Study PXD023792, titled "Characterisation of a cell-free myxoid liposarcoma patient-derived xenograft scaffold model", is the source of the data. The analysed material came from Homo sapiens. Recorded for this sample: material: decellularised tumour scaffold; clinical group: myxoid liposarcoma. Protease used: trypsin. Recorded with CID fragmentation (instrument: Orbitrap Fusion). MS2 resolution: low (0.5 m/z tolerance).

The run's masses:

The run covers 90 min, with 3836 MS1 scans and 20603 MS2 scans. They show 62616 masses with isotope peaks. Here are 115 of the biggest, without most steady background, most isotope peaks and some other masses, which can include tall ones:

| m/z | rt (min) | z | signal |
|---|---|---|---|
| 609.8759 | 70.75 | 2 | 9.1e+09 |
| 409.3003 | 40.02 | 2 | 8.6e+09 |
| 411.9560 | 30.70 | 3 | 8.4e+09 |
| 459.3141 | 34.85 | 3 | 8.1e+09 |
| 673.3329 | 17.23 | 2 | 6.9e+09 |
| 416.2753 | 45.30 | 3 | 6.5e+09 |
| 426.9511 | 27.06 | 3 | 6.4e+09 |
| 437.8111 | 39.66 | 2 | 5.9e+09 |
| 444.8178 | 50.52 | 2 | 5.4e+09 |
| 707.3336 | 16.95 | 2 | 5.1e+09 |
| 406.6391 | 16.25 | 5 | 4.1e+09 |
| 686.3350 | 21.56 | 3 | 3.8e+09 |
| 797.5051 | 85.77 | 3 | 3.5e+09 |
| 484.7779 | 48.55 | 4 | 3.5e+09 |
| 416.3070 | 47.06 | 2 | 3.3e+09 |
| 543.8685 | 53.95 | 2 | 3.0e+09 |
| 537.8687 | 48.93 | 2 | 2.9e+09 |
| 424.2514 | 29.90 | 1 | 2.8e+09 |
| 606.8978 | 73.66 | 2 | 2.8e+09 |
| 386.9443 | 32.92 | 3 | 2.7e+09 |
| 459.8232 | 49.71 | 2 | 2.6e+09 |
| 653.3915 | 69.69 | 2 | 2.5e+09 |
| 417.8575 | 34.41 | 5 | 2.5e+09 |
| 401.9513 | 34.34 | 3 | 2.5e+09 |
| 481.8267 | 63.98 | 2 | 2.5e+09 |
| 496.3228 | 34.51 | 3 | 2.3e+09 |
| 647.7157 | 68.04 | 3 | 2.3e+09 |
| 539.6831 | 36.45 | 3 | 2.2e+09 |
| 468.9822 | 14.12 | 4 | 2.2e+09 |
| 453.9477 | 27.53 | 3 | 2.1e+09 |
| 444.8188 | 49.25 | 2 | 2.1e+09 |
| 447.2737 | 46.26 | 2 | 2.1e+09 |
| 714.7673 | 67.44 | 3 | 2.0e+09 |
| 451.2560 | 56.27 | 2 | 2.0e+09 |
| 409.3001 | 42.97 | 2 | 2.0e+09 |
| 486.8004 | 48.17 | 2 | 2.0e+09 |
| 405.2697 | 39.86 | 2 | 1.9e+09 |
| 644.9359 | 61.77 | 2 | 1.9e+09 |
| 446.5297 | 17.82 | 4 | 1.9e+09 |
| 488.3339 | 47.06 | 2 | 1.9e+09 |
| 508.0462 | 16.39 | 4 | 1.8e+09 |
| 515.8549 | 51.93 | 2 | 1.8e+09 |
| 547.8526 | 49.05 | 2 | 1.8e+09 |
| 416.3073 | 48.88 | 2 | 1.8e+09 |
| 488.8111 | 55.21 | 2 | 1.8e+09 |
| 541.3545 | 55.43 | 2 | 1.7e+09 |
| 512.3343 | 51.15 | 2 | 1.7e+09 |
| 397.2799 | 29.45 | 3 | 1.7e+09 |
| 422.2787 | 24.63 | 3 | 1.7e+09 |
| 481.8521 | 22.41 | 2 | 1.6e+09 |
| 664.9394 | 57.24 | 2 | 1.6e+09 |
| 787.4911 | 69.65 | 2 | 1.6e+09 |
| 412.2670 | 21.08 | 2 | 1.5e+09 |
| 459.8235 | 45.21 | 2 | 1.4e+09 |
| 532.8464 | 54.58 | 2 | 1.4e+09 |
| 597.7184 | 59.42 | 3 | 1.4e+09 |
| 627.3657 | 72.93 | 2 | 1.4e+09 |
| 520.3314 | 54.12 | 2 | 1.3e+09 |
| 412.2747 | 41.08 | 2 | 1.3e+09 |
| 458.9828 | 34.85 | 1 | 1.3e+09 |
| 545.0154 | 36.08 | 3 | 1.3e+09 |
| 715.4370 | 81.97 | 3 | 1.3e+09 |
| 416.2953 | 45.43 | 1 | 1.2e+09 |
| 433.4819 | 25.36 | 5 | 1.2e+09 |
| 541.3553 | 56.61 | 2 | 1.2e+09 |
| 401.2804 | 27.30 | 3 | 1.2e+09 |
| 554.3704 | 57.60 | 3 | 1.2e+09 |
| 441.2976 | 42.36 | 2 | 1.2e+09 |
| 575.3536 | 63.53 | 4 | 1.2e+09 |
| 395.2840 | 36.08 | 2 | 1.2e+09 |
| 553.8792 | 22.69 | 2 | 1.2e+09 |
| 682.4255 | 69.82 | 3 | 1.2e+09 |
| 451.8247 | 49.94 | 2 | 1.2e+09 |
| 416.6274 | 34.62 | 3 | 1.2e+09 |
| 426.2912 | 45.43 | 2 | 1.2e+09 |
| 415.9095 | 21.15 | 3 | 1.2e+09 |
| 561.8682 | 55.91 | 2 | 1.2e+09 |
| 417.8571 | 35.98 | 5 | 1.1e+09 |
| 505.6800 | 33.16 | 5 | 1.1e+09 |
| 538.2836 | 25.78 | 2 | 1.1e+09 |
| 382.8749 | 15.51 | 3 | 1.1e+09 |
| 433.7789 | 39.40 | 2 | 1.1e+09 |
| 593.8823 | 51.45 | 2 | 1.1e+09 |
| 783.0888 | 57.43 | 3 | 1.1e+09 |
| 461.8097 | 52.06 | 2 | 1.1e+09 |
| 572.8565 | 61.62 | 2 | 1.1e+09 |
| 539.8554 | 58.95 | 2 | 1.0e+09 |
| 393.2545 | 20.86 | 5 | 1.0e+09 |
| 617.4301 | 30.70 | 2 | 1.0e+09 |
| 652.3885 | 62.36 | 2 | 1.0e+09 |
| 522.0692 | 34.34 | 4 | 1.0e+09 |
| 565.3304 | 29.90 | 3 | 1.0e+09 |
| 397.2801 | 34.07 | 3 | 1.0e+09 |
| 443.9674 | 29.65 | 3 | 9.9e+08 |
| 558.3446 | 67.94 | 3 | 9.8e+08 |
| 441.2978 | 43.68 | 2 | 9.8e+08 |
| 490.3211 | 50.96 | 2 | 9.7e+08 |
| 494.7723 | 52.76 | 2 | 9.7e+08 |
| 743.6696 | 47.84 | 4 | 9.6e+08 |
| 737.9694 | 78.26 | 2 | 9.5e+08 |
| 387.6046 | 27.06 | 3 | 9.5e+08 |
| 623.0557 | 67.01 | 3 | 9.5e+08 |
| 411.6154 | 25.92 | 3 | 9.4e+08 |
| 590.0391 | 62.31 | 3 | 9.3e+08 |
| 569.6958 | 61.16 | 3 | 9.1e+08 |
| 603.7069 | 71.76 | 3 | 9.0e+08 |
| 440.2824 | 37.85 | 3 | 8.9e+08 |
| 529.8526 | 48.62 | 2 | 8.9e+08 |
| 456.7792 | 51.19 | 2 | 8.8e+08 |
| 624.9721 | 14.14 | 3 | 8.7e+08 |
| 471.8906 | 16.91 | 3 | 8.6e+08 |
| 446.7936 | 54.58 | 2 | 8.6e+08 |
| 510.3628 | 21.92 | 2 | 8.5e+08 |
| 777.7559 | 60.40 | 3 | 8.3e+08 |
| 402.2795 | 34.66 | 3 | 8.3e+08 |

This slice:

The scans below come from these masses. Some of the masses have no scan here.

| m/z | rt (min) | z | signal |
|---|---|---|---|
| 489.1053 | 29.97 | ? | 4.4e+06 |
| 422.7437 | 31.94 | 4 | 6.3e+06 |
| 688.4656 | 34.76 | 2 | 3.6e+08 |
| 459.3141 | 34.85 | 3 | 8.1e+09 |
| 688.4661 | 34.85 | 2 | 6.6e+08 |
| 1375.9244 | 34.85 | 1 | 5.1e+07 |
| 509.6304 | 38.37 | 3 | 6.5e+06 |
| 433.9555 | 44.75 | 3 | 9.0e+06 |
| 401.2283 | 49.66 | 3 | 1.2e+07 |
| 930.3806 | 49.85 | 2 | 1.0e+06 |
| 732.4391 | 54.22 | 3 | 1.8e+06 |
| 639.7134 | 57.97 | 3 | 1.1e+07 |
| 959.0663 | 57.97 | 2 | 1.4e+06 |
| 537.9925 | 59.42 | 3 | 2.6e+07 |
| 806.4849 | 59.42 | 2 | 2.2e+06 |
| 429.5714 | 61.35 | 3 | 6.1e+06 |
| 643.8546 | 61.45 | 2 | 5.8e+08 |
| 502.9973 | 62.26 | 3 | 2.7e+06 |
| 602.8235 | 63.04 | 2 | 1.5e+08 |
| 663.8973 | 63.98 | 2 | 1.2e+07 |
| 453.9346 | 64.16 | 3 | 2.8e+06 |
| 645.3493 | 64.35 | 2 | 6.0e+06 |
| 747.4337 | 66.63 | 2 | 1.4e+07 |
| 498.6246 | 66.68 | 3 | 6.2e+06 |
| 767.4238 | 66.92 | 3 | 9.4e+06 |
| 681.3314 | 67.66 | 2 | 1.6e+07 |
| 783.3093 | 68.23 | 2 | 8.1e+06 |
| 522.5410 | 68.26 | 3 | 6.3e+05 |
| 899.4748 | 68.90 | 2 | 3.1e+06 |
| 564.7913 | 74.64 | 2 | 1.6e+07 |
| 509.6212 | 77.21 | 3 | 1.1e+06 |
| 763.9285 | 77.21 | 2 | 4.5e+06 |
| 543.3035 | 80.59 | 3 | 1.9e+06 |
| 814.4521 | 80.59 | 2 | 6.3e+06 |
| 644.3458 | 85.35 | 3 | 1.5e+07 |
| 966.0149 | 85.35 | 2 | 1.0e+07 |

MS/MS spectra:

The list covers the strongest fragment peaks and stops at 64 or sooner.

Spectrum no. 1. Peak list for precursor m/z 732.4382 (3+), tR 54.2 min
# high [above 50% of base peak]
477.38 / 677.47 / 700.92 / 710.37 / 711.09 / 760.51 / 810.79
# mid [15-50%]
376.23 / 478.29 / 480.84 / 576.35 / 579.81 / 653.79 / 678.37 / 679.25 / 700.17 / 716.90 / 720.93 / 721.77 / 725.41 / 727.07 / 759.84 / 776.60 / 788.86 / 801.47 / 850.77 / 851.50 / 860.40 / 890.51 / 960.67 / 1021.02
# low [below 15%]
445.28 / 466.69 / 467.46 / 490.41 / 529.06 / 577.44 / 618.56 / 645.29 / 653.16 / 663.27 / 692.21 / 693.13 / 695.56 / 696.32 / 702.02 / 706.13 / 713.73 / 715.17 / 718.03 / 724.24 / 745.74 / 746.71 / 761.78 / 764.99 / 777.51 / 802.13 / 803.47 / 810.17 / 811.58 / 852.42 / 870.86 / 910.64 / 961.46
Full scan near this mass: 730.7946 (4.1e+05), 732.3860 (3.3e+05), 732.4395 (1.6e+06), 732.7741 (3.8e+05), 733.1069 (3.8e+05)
Top hit: (+229.16)-K(+229.16)STGGAPTFNVTVTK(+229.16)
Conf.: 99%
Alternatives: none in contention
Peaks accounted for: 376.23 [y1+], 445.28 [b5++], 477.38 [y2+], 478.29 [y2+ isotope], 480.84 [b6++], 576.35 [y3+], 577.44 [y3+ isotope], 579.81 [b8++], 618.56 [y9++], 653.79 [y10++ or b9++], 677.47 [y4+], 678.37 [y4+ isotope], 710.37 [b10++], 711.09 [y12++], 759.84 [b11++], 776.60 [y5+], 777.51 [y5+ isotope], 810.79 [b12++], 890.51 [y6+], 910.64 [b14++], 960.67 [b6+]

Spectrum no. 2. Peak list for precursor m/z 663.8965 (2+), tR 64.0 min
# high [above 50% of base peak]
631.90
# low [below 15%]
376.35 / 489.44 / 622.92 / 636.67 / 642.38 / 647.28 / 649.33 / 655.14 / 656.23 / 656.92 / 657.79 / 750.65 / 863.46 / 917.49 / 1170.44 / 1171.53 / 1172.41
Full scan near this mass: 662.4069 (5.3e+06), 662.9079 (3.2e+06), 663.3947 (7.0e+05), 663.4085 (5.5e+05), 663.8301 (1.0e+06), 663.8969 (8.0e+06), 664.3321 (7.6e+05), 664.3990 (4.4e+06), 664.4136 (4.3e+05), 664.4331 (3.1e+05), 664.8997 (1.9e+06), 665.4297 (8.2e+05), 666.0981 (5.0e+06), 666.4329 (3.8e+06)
Top hit: (+229.16)-SM(+15.99)LNFLK(+229.16)
Conf.: 90%
Alternatives: none in contention
Peaks accounted for: 376.35 [y1+], 489.44 [y2+], 655.14 [parent-H2O++]

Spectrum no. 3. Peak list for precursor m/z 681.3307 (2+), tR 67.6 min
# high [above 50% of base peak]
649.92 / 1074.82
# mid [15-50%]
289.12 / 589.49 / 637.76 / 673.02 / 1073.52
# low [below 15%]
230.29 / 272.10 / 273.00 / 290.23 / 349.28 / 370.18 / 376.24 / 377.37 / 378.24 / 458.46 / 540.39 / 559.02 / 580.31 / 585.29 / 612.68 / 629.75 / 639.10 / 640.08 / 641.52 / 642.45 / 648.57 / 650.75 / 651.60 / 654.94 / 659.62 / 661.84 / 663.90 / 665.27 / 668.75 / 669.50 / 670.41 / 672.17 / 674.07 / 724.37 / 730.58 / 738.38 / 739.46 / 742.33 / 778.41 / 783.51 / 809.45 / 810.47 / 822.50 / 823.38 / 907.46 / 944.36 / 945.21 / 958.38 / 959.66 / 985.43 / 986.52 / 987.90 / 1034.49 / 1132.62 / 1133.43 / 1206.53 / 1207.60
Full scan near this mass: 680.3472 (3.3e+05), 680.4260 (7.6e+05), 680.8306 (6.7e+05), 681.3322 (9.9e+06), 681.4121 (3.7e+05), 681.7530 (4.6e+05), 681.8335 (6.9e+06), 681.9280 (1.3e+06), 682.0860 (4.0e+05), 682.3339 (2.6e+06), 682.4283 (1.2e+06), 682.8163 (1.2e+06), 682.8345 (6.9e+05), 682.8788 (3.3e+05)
Top hit: (+229.16)-FYVVAC(+45.99)DNR
Conf.: 99%
Alternatives: none in contention
Peaks accounted for: 272.10 [y2-NH3+], 289.12 [y2+], 349.28 [a1+], 377.37 [b1+], 378.24 [b1+ isotope], 540.39 [b2+], 738.38 [b4+], 809.45 [b5+], 822.50 [y7+], 958.38 [b6+], 985.43 [y8+], 986.52 [y8+ isotope], 1073.52 [b7+]

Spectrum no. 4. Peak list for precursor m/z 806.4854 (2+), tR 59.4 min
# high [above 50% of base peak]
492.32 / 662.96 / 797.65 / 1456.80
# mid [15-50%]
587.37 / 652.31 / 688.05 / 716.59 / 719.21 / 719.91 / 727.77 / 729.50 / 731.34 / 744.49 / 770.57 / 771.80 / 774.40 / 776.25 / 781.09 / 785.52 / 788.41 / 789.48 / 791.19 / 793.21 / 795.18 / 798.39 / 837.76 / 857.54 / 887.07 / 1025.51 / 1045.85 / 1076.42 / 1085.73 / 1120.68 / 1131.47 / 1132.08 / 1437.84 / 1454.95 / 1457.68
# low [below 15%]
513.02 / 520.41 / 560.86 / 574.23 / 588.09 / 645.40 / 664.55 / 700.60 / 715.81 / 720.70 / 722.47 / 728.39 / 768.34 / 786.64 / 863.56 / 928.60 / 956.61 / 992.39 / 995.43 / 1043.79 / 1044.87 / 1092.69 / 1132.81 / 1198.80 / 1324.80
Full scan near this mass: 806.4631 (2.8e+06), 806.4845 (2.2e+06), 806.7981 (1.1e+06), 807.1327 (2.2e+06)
Top hit: (+229.16)-K(+229.16)LYQEFGIR
Conf.: 95%
Alternatives: none in contention
Peaks accounted for: 492.32 [y4+], 587.37 [b1+], 662.96 [b7++], 700.60 [b2+], 731.34 [y6-H2O+], 797.65 [parent-H2O++], 863.56 [b3+], 1025.51 [y8+], 1120.68 [b5+], 1324.80 [b7+], 1437.84 [b8+]

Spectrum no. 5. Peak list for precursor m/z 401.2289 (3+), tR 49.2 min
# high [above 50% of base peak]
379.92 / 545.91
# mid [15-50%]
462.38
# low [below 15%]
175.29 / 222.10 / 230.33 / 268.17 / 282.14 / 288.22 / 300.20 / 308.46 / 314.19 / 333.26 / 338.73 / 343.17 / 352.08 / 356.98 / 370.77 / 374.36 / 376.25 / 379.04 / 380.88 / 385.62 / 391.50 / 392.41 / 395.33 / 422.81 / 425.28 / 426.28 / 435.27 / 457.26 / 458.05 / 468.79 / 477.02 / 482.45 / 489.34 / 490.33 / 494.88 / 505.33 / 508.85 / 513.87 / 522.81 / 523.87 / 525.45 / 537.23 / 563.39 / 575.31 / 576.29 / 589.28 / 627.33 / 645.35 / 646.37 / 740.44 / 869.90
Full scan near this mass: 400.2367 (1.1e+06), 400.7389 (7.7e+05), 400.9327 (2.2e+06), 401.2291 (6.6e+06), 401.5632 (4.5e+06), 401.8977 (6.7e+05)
Top hit: (+229.16)-QRLLEQEG
Conf.: 90%
Alternatives: none in contention
Peaks accounted for: 314.19 [b3++], 333.26 [y3+], 370.77 [b4++], 395.33 [parent-H2O+++], 435.27 [b5++], 462.38 [y4+], 490.33 [b6-H2O++], 575.31 [y5+], 576.29 [y5+ isotope], 627.33 [b3+]

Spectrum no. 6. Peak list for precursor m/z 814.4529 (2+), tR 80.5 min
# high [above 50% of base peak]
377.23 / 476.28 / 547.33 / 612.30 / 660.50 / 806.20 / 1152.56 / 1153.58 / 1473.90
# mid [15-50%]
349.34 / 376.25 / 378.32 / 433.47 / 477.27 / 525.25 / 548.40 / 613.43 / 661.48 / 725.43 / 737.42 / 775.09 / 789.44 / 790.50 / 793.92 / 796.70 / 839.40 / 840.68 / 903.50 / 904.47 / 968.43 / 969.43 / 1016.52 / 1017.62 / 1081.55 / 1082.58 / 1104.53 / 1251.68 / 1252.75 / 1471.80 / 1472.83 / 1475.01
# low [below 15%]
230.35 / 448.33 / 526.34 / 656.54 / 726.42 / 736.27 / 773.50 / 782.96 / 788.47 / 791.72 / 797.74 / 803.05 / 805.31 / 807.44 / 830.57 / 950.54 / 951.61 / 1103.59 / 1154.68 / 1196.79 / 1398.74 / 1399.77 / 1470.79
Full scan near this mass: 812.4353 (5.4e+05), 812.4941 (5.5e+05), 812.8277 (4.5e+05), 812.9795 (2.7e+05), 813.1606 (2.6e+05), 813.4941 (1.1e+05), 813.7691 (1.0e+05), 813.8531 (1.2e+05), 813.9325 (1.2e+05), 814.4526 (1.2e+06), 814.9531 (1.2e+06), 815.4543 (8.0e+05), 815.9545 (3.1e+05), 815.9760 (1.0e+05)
Top hit: (+229.16)-FVALENISC(+45.99)K(+229.16)
Conf.: 99%
Alternatives: none in contention
Peaks accounted for: 349.34 [a1+], 376.25 [y1+], 377.23 [b1+], 378.32 [b1+ isotope], 448.33 [a2+], 476.28 [b2+], 477.27 [b2+ isotope], 525.25 [y2+], 526.34 [y2+ isotope], 547.33 [b3+], 548.40 [b3+ isotope], 612.30 [y3+], 613.43 [y3+ isotope], 660.50 [b4+], 661.48 [b4+ isotope], 725.43 [y4+], 726.42 [y4+ isotope], 789.44 [b5+], 805.31 [parent-H2O++], 839.40 [y5+], 903.50 [b6+], 950.54 [y6-H2O+], 968.43 [y6+], 969.43 [y6+ isotope], 1016.52 [b7+], 1081.55 [y7+], 1103.59 [b8+], 1152.56 [y8+], 1251.68 [y9+], 1252.75 [b9+]

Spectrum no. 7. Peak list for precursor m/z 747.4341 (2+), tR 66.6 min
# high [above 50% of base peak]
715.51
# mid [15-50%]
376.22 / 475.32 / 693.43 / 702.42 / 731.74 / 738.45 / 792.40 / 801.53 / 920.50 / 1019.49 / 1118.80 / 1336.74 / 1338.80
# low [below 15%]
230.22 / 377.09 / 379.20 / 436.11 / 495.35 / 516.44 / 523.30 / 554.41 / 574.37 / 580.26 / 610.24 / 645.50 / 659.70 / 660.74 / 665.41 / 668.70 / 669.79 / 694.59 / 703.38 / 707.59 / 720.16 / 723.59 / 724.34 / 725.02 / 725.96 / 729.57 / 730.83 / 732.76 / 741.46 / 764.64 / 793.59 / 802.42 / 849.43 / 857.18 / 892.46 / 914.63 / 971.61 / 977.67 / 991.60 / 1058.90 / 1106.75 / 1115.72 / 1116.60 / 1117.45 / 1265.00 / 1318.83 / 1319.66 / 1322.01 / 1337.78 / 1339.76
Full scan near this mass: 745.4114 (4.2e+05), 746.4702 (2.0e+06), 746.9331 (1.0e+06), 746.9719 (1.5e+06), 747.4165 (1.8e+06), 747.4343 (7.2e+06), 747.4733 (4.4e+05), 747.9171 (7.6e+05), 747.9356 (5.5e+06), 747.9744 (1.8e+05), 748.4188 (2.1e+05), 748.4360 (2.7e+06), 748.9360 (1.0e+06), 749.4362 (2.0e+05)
Top hit: (+229.16)-C(+45.99)GSGIVGAVVK(+229.16)
Conf.: 99%
Alternatives: none in contention
Peaks accounted for: 376.22 [y1+], 377.09 [y1+ isotope], 379.20 [b1+], 436.11 [b2+], 475.32 [y2+], 495.35 [a3+], 523.30 [b3+], 574.37 [y3+], 580.26 [b4+], 645.50 [y4+], 693.43 [b5+], 694.59 [b5+ isotope], 702.42 [y5+], 703.38 [y5+ isotope], 738.45 [parent-H2O++], 792.40 [b6+], 793.59 [b6+ isotope], 801.53 [y6+], 802.42 [y6+ isotope], 849.43 [b7+], 892.46 [a8+], 914.63 [y7+], 920.50 [b8+], 971.61 [y8+], 991.60 [a9+], 1019.49 [b9+], 1115.72 [y10+], 1116.60 [y10+ isotope]

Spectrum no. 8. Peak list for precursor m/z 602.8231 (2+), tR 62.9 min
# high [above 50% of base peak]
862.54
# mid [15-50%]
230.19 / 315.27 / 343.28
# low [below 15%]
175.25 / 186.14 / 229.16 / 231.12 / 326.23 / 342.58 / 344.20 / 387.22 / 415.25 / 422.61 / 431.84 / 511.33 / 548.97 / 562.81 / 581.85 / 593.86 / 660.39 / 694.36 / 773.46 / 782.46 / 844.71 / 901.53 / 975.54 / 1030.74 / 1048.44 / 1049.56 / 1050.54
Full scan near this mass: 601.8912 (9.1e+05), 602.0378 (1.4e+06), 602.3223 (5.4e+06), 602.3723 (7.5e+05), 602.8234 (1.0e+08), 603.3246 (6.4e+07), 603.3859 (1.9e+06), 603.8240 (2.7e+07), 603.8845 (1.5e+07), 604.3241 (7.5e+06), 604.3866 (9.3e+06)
Top hit: (+229.16)-IPAC(+45.99)IAGER
Conf.: 99%
Alternatives: none in contention
Peaks accounted for: 175.25 [y1+], 315.27 [a1+], 343.28 [b1+], 415.25 [y4-NH3+], 593.86 [parent-H2O++], 660.39 [b4+], 773.46 [b5+], 862.54 [y8+], 901.53 [b7+], 1030.74 [b8+]

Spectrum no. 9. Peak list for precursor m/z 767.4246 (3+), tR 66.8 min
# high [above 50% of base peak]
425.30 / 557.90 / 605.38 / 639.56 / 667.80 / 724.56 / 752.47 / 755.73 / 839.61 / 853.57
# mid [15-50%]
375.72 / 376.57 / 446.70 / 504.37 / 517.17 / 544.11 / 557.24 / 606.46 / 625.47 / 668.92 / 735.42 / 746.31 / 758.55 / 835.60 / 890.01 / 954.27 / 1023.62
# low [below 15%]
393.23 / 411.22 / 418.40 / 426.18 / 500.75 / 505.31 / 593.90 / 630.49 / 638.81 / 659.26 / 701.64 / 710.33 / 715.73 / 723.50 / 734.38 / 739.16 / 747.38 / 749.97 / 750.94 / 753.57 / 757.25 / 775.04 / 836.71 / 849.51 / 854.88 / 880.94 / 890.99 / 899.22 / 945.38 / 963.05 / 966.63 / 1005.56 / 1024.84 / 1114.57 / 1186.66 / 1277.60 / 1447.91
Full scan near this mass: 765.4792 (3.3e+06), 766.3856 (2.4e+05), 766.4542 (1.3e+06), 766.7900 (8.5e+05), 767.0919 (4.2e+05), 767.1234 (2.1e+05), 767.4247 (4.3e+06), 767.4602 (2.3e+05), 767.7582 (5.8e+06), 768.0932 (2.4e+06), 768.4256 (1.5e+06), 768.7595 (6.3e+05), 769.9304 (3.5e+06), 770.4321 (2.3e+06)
Top hit: (+229.16)-YK(+229.16)VC(+47.98)NYGLTFTQK(+229.16)
Conf.: 90%
Alternatives: none in contention
Peaks accounted for: 375.72 [b2++], 393.23 [b1+], 425.30 [b3++], 500.75 [b4++], 504.37 [y2+], 505.31 [y2+ isotope], 557.90 [b5++], 593.90 [y8++], 605.38 [y3+], 606.46 [y3+ isotope], 630.49 [b6-H2O++], 639.56 [b6++], 667.80 [b7++], 724.56 [b8++], 734.38 [y4-H2O+], 735.42 [y4-NH3+], 752.47 [y4+], 753.57 [y4+ isotope], 775.04 [b9++], 835.60 [y5-H2O+], 836.71 [y5-H2O+ isotope], 839.61 [b10-H2O++], 849.51 [b3+], 853.57 [y5+], 890.01 [b11-H2O++], 899.22 [b11++], 963.05 [b12++], 966.63 [y6+], 1023.62 [y7+], 1114.57 [b5+], 1186.66 [y8+], 1277.60 [b6+], 1447.91 [b8+]

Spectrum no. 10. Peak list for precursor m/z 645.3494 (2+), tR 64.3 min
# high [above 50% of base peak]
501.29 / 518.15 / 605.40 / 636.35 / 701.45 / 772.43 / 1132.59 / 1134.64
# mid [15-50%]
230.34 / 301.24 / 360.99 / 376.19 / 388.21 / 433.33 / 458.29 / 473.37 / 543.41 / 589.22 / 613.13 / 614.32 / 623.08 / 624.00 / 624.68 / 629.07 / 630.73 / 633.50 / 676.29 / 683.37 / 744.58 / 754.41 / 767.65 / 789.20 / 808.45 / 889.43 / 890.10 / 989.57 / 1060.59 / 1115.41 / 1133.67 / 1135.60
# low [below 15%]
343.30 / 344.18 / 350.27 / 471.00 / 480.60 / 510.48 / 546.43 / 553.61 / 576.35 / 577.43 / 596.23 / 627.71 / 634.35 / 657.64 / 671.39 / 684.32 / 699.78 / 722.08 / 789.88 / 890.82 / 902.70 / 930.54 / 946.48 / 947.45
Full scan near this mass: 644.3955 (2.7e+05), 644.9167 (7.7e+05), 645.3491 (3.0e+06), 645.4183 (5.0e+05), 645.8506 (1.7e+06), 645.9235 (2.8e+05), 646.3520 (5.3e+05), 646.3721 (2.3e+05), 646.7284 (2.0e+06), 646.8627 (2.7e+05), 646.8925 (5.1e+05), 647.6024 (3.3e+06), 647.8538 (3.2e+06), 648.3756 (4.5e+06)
Top hit: (+229.16)-ASLLSAPPC(+45.99)R
Conf.: 99%
Alternatives: none in contention
Peaks accounted for: 301.24 [b1+], 388.21 [b2+], 473.37 [a3+], 501.29 [b3+], 518.15 [y4+], 589.22 [y5+], 614.32 [b4+], 636.35 [parent-H2O++], 676.29 [y6+], 683.37 [b5-H2O+], 684.32 [b5-H2O+ isotope], 701.45 [b5+], 754.41 [b6-H2O+], 772.43 [b6+], 789.20 [y7+], 989.57 [y9+], 1115.41 [b9+]

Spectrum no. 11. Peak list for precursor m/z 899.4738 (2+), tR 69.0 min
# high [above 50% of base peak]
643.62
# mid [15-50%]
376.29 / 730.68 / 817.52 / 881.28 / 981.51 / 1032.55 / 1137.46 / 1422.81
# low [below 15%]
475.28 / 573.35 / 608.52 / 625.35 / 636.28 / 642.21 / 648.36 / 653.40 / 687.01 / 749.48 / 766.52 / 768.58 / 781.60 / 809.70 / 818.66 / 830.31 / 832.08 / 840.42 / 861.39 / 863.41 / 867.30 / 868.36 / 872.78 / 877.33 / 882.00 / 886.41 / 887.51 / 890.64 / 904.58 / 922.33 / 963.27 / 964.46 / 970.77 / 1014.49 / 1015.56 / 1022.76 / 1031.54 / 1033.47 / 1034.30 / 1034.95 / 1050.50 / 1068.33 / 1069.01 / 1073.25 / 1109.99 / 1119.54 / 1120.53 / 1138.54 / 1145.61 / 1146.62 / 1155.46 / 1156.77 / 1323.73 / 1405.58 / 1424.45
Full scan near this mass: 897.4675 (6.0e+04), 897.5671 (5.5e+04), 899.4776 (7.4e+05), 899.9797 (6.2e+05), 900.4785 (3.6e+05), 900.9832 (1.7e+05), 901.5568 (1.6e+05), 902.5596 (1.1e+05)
Top hit: C(+45.99)IYNLLQSSSPAVK(+229.16)
Conf.: 99%
Alternatives: none in contention
Peaks accounted for: 376.29 [y1+], 475.28 [y2+], 573.35 [y9++], 636.28 [b5-NH3+], 643.62 [y4+], 653.40 [b5+], 687.01 [y11++], 730.68 [y5+], 749.48 [b6-NH3+], 766.52 [b6+], 768.58 [y12++], 817.52 [y6+], 818.66 [y6+ isotope], 877.33 [b7-NH3+], 887.51 [y7-NH3+], 890.64 [parent-H2O++], 904.58 [y7+], 964.46 [b8-NH3+], 981.51 [b8+], 1014.49 [y8-H2O+], 1032.55 [y8+], 1033.47 [y8+ isotope], 1050.50 [b9-H2O+], 1137.46 [b10-H2O+], 1145.61 [y9+], 1146.62 [y9+ isotope], 1155.46 [b10+], 1323.73 [b12+], 1405.58 [b13-NH3+], 1422.81 [b13+]

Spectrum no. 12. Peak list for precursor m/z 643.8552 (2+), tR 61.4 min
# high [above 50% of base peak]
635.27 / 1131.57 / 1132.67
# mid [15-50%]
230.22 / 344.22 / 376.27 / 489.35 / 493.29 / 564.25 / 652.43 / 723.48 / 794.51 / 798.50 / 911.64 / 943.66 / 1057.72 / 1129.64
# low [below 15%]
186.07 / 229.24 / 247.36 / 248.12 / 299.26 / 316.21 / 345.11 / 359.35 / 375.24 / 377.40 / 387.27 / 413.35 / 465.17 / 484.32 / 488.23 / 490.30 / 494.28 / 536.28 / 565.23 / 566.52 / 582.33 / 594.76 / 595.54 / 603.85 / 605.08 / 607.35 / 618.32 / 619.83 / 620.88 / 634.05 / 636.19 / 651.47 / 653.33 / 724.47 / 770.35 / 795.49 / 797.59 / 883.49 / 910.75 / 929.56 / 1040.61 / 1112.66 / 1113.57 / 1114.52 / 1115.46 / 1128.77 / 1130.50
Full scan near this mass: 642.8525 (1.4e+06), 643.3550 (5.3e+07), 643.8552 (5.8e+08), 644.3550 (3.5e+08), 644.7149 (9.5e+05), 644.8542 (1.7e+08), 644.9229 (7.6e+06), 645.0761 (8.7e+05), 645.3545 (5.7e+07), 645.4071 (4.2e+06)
Top hit: (+229.16)-NC(+45.99)AAYLK(+229.16)
Conf.: 99%
Alternatives: none in contention
Peaks accounted for: 316.21 [a1+], 344.22 [b1+], 376.27 [y1+], 377.40 [y1+ isotope], 465.17 [a2+], 489.35 [y2+], 490.30 [y2+ isotope], 493.29 [b2+], 494.28 [b2+ isotope], 536.28 [a3+], 564.25 [b3+], 565.23 [b3+ isotope], 607.35 [a4+], 652.43 [y3+], 653.33 [y3+ isotope], 723.48 [y4+], 724.47 [y4+ isotope], 770.35 [a5+], 794.51 [y5+], 795.49 [y5+ isotope], 798.50 [b5+], 883.49 [a6+], 911.64 [b6+], 943.66 [y6+]

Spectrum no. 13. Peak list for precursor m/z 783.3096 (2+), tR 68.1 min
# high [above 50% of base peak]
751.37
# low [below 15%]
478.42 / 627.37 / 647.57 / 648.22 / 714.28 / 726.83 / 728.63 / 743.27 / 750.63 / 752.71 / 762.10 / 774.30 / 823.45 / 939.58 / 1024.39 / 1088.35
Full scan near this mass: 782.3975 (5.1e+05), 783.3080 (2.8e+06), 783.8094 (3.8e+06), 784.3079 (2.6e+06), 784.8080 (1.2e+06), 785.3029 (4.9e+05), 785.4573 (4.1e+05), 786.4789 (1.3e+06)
Top hit: (+229.16)-C(+45.99)VC(+45.99)PVSNAM(+15.99)C(+45.99)R
Conf.: 90%
Alternatives: none in contention
Peaks accounted for: 743.27 [y6+], 823.45 [b5+]

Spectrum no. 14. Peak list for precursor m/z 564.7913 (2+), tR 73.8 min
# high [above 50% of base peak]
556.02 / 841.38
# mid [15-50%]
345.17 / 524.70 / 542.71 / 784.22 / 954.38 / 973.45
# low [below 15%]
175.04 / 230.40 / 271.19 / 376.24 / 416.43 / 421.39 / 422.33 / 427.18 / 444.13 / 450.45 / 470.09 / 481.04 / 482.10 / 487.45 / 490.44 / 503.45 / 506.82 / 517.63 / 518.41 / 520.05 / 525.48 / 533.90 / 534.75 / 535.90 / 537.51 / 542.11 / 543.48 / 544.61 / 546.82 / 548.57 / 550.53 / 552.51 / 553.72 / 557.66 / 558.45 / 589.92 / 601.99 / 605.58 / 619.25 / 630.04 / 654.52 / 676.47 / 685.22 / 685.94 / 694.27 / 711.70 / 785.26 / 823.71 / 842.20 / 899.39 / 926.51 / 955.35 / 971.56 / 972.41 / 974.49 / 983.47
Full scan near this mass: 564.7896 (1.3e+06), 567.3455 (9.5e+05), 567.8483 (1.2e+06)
Top hit: (+229.16)-DVC(+45.99)TFLR
Conf.: 99%
Alternatives: none in contention
Peaks accounted for: 175.04 [y1+], 271.19 [y2-NH3+], 345.17 [b1+], 444.13 [b2+], 556.02 [parent-H2O++], 685.22 [y5+], 694.27 [b4+], 784.22 [y6+], 785.26 [y6+ isotope], 841.38 [b5+], 842.20 [b5+ isotope], 954.38 [b6+], 955.35 [b6+ isotope]

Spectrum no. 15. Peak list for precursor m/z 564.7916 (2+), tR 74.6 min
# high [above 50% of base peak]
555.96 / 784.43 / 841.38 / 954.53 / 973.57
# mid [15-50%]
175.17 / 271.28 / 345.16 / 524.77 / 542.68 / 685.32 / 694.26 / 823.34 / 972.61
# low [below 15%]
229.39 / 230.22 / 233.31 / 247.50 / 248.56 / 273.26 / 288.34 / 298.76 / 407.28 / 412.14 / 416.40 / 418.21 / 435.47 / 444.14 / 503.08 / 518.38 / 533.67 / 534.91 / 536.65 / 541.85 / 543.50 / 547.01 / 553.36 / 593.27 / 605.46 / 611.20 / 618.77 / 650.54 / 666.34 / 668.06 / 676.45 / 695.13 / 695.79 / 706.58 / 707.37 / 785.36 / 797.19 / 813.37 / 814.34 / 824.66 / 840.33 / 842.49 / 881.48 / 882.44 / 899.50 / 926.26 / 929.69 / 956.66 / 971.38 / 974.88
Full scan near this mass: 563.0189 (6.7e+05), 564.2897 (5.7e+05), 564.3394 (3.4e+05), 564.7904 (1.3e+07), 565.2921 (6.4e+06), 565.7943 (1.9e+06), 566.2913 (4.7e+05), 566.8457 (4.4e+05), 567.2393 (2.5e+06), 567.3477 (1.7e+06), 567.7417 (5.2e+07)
Same precursor as scan 14. The peaks in common include scan 14's b1+, b2+, b4+, b5+, b6+, y1+, y5+ and y6+.
Top hit: (+229.16)-DVC(+45.99)TFLR
Conf.: 99%
Alternatives: none in contention
Peaks accounted for: 175.17 [y1+], 271.28 [y2-NH3+], 288.34 [y2+], 345.16 [b1+], 416.40 [a2+], 418.21 [y3-NH3+], 444.14 [b2+], 518.38 [y4-H2O+], 555.96 [parent-H2O++], 593.27 [b3+], 666.34 [a4+], 676.45 [b4-H2O+], 685.32 [y5+], 694.26 [b4+], 695.13 [b4+ isotope], 784.43 [y6+], 785.36 [y6+ isotope], 813.37 [a5+], 823.34 [b5-H2O+], 841.38 [b5+], 842.49 [b5+ isotope], 954.53 [b6+]

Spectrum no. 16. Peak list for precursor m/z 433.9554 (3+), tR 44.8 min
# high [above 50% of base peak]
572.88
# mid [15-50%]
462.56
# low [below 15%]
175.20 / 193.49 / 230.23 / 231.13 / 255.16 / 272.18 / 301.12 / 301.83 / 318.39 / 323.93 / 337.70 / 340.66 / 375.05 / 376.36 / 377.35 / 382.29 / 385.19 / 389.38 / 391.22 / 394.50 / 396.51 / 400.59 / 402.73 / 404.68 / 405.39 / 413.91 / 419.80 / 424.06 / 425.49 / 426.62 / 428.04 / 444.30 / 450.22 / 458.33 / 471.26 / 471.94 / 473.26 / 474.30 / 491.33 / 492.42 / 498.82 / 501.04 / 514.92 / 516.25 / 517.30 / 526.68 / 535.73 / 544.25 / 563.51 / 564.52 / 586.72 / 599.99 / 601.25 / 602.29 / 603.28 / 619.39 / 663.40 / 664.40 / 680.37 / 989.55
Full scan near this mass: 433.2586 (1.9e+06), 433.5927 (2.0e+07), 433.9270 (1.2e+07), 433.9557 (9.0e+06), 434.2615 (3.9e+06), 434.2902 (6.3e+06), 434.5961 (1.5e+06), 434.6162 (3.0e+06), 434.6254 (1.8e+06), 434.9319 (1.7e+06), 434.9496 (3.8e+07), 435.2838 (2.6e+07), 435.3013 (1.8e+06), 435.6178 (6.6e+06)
Top hit: (+229.16)-SK(+229.16)LQLPR
Conf.: 90%
Alternatives: none in contention
Peaks accounted for: 255.16 [y2-NH3+], 394.50 [b3++], 428.04 [parent-H2O+++], 458.33 [b4++], 514.92 [b5++], 563.51 [b6++]

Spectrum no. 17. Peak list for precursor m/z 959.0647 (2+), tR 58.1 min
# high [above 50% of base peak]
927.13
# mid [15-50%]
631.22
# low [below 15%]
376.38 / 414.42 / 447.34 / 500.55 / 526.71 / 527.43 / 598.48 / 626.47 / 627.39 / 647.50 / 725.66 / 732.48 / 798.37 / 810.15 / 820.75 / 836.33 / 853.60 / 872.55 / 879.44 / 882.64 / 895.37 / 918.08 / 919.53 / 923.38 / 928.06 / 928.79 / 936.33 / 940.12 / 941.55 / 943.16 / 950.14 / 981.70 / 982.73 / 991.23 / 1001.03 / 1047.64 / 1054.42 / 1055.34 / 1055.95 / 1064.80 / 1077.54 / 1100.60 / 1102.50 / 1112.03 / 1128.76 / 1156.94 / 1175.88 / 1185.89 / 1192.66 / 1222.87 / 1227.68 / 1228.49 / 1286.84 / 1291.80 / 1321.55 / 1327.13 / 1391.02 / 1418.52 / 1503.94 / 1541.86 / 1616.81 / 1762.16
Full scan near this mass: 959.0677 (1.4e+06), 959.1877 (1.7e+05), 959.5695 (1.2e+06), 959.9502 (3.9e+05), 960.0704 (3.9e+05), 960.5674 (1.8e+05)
Top hit: (+229.16)-ALIVVQQGM(+15.99)TPSAK(+229.16)
Conf.: 99%
Alternatives: none in contention
Peaks accounted for: 376.38 [y1+], 414.42 [b2+], 447.34 [y2+], 527.43 [b3+], 626.47 [b4+], 627.39 [b4+ isotope], 631.22 [y4+], 725.66 [b5+], 732.48 [y5+], 853.60 [b6+], 919.53 [y7-NH3+], 950.14 [parent-H2O++], 981.70 [b7+], 982.73 [b7+ isotope], 1047.64 [y8-NH3+], 1192.66 [y9+], 1286.84 [b10+], 1291.80 [y10+], 1541.86 [b13+]

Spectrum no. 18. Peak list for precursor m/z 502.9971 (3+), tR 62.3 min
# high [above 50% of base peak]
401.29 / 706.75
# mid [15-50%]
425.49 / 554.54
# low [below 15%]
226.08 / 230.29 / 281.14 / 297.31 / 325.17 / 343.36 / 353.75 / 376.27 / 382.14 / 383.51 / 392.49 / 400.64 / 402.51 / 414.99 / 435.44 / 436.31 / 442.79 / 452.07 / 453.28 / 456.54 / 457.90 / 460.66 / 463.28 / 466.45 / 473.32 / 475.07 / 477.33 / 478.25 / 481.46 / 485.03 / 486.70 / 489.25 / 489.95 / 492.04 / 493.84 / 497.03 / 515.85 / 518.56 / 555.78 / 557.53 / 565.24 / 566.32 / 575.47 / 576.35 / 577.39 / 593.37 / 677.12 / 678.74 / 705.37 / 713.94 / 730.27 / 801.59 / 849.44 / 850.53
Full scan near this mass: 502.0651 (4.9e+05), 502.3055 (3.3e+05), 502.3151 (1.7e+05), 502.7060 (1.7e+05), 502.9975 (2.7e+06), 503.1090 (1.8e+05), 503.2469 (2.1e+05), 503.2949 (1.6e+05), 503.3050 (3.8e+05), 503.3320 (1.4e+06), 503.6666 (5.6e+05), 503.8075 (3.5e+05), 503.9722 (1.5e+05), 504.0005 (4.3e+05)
Top hit: (+229.16)-ILHIPQVTK(+229.16)
Conf.: 99%
Alternatives: none in contention
Peaks accounted for: 297.31 [b3++], 353.75 [b4++], 376.27 [y1+], 401.29 [y5++], 466.45 [b6++], 477.33 [y2+], 478.25 [y2+ isotope], 515.85 [b7++], 576.35 [y3+], 577.39 [y3+ isotope], 593.37 [b3+], 801.59 [y5+]

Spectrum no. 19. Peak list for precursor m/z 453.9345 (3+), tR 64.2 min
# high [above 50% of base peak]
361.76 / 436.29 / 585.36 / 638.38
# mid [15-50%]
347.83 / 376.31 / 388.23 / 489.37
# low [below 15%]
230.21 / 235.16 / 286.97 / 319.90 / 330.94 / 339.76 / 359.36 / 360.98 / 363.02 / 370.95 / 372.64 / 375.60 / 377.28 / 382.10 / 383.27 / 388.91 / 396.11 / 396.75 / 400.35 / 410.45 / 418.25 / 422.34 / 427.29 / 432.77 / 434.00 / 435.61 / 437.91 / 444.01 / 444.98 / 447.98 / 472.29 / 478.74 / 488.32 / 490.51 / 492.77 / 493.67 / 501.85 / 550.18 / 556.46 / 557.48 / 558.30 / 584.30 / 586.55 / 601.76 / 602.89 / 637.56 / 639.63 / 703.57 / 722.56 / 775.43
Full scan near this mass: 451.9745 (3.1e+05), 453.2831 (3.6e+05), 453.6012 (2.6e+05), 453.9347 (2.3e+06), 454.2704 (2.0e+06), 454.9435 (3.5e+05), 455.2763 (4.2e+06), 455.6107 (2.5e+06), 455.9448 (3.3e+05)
Top hit: (+229.16)-EILHC(+45.99)LK(+229.16)
Conf.: 99%
Alternatives: none in contention
Peaks accounted for: 361.76 [b4++], 376.31 [y1+], 377.28 [y1+ isotope], 388.23 [y4++], 436.29 [b5++], 444.98 [y5++], 472.29 [b2+], 489.37 [y2+], 490.51 [y2+ isotope], 492.77 [b6++], 585.36 [b3+], 586.55 [b3+ isotope], 638.38 [y3+], 722.56 [b4+]

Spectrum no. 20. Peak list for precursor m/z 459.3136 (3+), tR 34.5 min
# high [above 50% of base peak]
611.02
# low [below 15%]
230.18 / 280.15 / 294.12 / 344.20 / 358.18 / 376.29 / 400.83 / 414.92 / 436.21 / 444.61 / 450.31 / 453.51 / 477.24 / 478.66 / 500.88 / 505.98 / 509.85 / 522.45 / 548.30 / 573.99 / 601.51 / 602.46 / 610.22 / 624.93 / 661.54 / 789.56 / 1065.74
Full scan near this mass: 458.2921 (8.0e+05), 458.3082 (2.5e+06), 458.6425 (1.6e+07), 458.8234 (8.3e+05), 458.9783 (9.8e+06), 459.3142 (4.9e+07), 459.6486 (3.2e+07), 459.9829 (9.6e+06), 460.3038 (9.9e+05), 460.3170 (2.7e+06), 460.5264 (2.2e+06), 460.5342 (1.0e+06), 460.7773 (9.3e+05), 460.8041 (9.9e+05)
Top hit: (+229.16)-AAK(+229.16)VATK(+229.16)
Conf.: 90%
Alternatives: none in contention
Peaks accounted for: 344.20 [a2+], 358.18 [y1-H2O+], 376.29 [y1+], 414.92 [b4++], 450.31 [b5++], 453.51 [parent-H2O+++], 477.24 [y2+], 548.30 [y3+]

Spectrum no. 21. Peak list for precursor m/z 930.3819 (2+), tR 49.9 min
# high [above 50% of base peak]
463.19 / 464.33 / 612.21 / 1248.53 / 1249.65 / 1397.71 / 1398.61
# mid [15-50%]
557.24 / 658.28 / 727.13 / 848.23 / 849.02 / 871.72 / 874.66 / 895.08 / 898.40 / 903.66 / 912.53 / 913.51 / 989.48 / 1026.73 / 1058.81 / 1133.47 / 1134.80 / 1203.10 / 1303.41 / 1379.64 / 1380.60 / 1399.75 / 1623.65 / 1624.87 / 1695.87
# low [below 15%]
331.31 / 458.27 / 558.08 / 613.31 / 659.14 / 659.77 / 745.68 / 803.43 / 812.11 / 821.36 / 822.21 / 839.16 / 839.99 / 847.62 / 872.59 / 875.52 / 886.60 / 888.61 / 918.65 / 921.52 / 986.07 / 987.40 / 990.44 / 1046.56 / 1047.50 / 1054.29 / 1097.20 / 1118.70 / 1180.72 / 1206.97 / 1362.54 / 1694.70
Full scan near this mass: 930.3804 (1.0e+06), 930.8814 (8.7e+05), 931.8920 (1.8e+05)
Top hit: (+229.16)-EVVTSEDGSDC(+45.99)PEAM(+15.99)
Conf.: 99%
Alternatives: none in contention
Peaks accounted for: 331.31 [a1+], 458.27 [b2+], 463.19 [y4+], 557.24 [b3+], 558.08 [b3+ isotope], 612.21 [y5+], 613.31 [y5+ isotope], 658.28 [b4+], 659.14 [b4+ isotope], 727.13 [y6+], 921.52 [parent-H2O++], 989.48 [b7+], 990.44 [b7+ isotope], 1046.56 [b8+], 1133.47 [b9+], 1248.53 [b10+], 1303.41 [y12+], 1379.64 [b11-H2O+], 1397.71 [b11+], 1398.61 [b11+ isotope], 1623.65 [b13+], 1694.70 [b14+]

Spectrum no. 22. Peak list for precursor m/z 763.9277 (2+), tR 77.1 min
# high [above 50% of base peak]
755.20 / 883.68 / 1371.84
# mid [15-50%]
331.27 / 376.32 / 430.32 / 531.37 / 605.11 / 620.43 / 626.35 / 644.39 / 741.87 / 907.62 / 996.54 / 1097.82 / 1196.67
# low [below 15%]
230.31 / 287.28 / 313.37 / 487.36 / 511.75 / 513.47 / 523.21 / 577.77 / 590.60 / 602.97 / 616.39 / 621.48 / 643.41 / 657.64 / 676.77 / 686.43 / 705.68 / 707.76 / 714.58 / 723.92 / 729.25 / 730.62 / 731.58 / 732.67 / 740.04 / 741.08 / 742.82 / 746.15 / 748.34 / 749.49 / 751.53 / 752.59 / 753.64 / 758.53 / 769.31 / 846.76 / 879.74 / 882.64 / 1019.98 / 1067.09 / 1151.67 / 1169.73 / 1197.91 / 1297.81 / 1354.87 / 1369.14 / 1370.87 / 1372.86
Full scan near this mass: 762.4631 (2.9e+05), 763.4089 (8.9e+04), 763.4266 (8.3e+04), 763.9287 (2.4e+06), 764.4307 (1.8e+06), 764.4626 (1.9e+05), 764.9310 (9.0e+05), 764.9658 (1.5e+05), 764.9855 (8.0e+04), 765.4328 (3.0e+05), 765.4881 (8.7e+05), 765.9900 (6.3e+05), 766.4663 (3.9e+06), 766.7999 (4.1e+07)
Top hit: (+229.16)-TVTINC(+45.99)PFK(+229.16)
Conf.: 99%
Alternatives: none in contention
Peaks accounted for: 331.27 [b1+], 376.32 [y1+], 430.32 [b2+], 513.47 [b3-H2O+], 531.37 [b3+], 616.39 [a4+], 620.43 [y3+], 621.48 [y3+ isotope], 626.35 [b4-H2O+], 644.39 [b4+], 755.20 [parent-H2O++], 758.53 [b5+], 769.31 [y4+], 883.68 [y5+], 907.62 [b6+], 996.54 [y6+], 1097.82 [y7+], 1151.67 [b8+], 1196.67 [y8+]

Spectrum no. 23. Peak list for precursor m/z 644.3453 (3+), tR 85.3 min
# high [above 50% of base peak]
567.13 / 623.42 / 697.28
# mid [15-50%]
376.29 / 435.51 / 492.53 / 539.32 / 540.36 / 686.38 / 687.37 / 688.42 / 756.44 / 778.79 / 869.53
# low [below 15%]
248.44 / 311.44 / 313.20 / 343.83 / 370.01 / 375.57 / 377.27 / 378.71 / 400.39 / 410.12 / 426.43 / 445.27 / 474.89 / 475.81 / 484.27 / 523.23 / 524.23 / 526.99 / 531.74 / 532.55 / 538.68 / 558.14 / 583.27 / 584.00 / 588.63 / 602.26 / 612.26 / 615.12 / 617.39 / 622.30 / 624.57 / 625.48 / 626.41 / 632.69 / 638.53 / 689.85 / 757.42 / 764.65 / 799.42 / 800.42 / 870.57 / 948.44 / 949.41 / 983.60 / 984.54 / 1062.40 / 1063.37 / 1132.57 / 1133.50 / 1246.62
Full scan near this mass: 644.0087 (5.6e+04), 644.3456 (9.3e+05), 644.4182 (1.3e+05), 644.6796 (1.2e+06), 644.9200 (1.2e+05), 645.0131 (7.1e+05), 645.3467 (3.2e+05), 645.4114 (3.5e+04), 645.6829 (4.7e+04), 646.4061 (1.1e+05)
Top hit: (+229.16)-AGSPTLLNC(+45.99)LM(+15.99)YK(+229.16)
Conf.: 99%
Alternatives: none in contention
Peaks accounted for: 343.83 [y3++], 376.29 [y1+], 377.27 [y1+ isotope], 378.71 [b6++], 400.39 [y4++], 435.51 [b7++], 445.27 [b3+], 474.89 [y5++], 492.53 [b8++], 524.23 [b4-H2O+], 531.74 [y6++], 539.32 [y2+], 540.36 [y2+ isotope], 567.13 [b9++], 623.42 [b10++], 686.38 [y3+], 687.37 [y3+ isotope], 697.28 [b11++], 756.44 [b6+], 757.42 [b6+ isotope], 778.79 [b12++], 799.42 [y4+], 800.42 [y4+ isotope], 869.53 [b7+], 870.57 [b7+ isotope], 948.44 [y5+], 949.41 [y5+ isotope], 983.60 [b8+], 1062.40 [y6+], 1132.57 [b9+], 1133.50 [b9+ isotope]

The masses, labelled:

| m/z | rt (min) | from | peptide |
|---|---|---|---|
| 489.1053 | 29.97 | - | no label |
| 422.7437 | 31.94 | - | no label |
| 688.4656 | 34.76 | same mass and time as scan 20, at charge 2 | (+229.16)-AAK(+229.16)VATK(+229.16) |
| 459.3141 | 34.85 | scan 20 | (+229.16)-AAK(+229.16)VATK(+229.16) |
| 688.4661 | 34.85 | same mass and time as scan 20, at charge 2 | (+229.16)-AAK(+229.16)VATK(+229.16) |
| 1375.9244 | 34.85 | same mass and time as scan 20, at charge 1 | (+229.16)-AAK(+229.16)VATK(+229.16) |
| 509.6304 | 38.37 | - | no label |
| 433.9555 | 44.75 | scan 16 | (+229.16)-SK(+229.16)LQLPR |
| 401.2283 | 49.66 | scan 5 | (+229.16)-QRLLEQEG |
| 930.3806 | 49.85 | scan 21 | (+229.16)-EVVTSEDGSDC(+45.99)PEAM(+15.99) |
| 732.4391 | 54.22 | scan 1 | (+229.16)-K(+229.16)STGGAPTFNVTVTK(+229.16) |
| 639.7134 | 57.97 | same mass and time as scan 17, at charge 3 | (+229.16)-ALIVVQQGM(+15.99)TPSAK(+229.16) |
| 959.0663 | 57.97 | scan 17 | (+229.16)-ALIVVQQGM(+15.99)TPSAK(+229.16) |
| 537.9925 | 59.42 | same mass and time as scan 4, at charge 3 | (+229.16)-K(+229.16)LYQEFGIR |
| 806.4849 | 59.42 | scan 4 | (+229.16)-K(+229.16)LYQEFGIR |
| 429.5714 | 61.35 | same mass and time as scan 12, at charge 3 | (+229.16)-NC(+45.99)AAYLK(+229.16) |
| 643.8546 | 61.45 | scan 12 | (+229.16)-NC(+45.99)AAYLK(+229.16) |
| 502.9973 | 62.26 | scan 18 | (+229.16)-ILHIPQVTK(+229.16) |
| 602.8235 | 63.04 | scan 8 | (+229.16)-IPAC(+45.99)IAGER |
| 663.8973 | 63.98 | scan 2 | (+229.16)-SM(+15.99)LNFLK(+229.16) |
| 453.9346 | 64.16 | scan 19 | (+229.16)-EILHC(+45.99)LK(+229.16) |
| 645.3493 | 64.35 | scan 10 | (+229.16)-ASLLSAPPC(+45.99)R |
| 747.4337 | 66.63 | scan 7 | (+229.16)-C(+45.99)GSGIVGAVVK(+229.16) |
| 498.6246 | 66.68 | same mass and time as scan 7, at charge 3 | (+229.16)-C(+45.99)GSGIVGAVVK(+229.16) |
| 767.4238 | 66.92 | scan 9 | (+229.16)-YK(+229.16)VC(+47.98)NYGLTFTQK(+229.16) |
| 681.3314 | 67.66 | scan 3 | (+229.16)-FYVVAC(+45.99)DNR |
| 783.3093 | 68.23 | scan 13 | (+229.16)-C(+45.99)VC(+45.99)PVSNAM(+15.99)C(+45.99)R |
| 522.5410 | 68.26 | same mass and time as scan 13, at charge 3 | (+229.16)-C(+45.99)VC(+45.99)PVSNAM(+15.99)C(+45.99)R |
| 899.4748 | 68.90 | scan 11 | C(+45.99)IYNLLQSSSPAVK(+229.16) |
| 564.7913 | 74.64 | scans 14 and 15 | (+229.16)-DVC(+45.99)TFLR |
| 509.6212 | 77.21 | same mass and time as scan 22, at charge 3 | (+229.16)-TVTINC(+45.99)PFK(+229.16) |
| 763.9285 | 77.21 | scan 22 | (+229.16)-TVTINC(+45.99)PFK(+229.16) |
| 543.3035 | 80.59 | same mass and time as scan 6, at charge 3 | (+229.16)-FVALENISC(+45.99)K(+229.16) |
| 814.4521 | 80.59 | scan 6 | (+229.16)-FVALENISC(+45.99)K(+229.16) |
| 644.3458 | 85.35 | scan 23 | (+229.16)-AGSPTLLNC(+45.99)LM(+15.99)YK(+229.16) |
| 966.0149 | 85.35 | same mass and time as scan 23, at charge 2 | (+229.16)-AGSPTLLNC(+45.99)LM(+15.99)YK(+229.16) |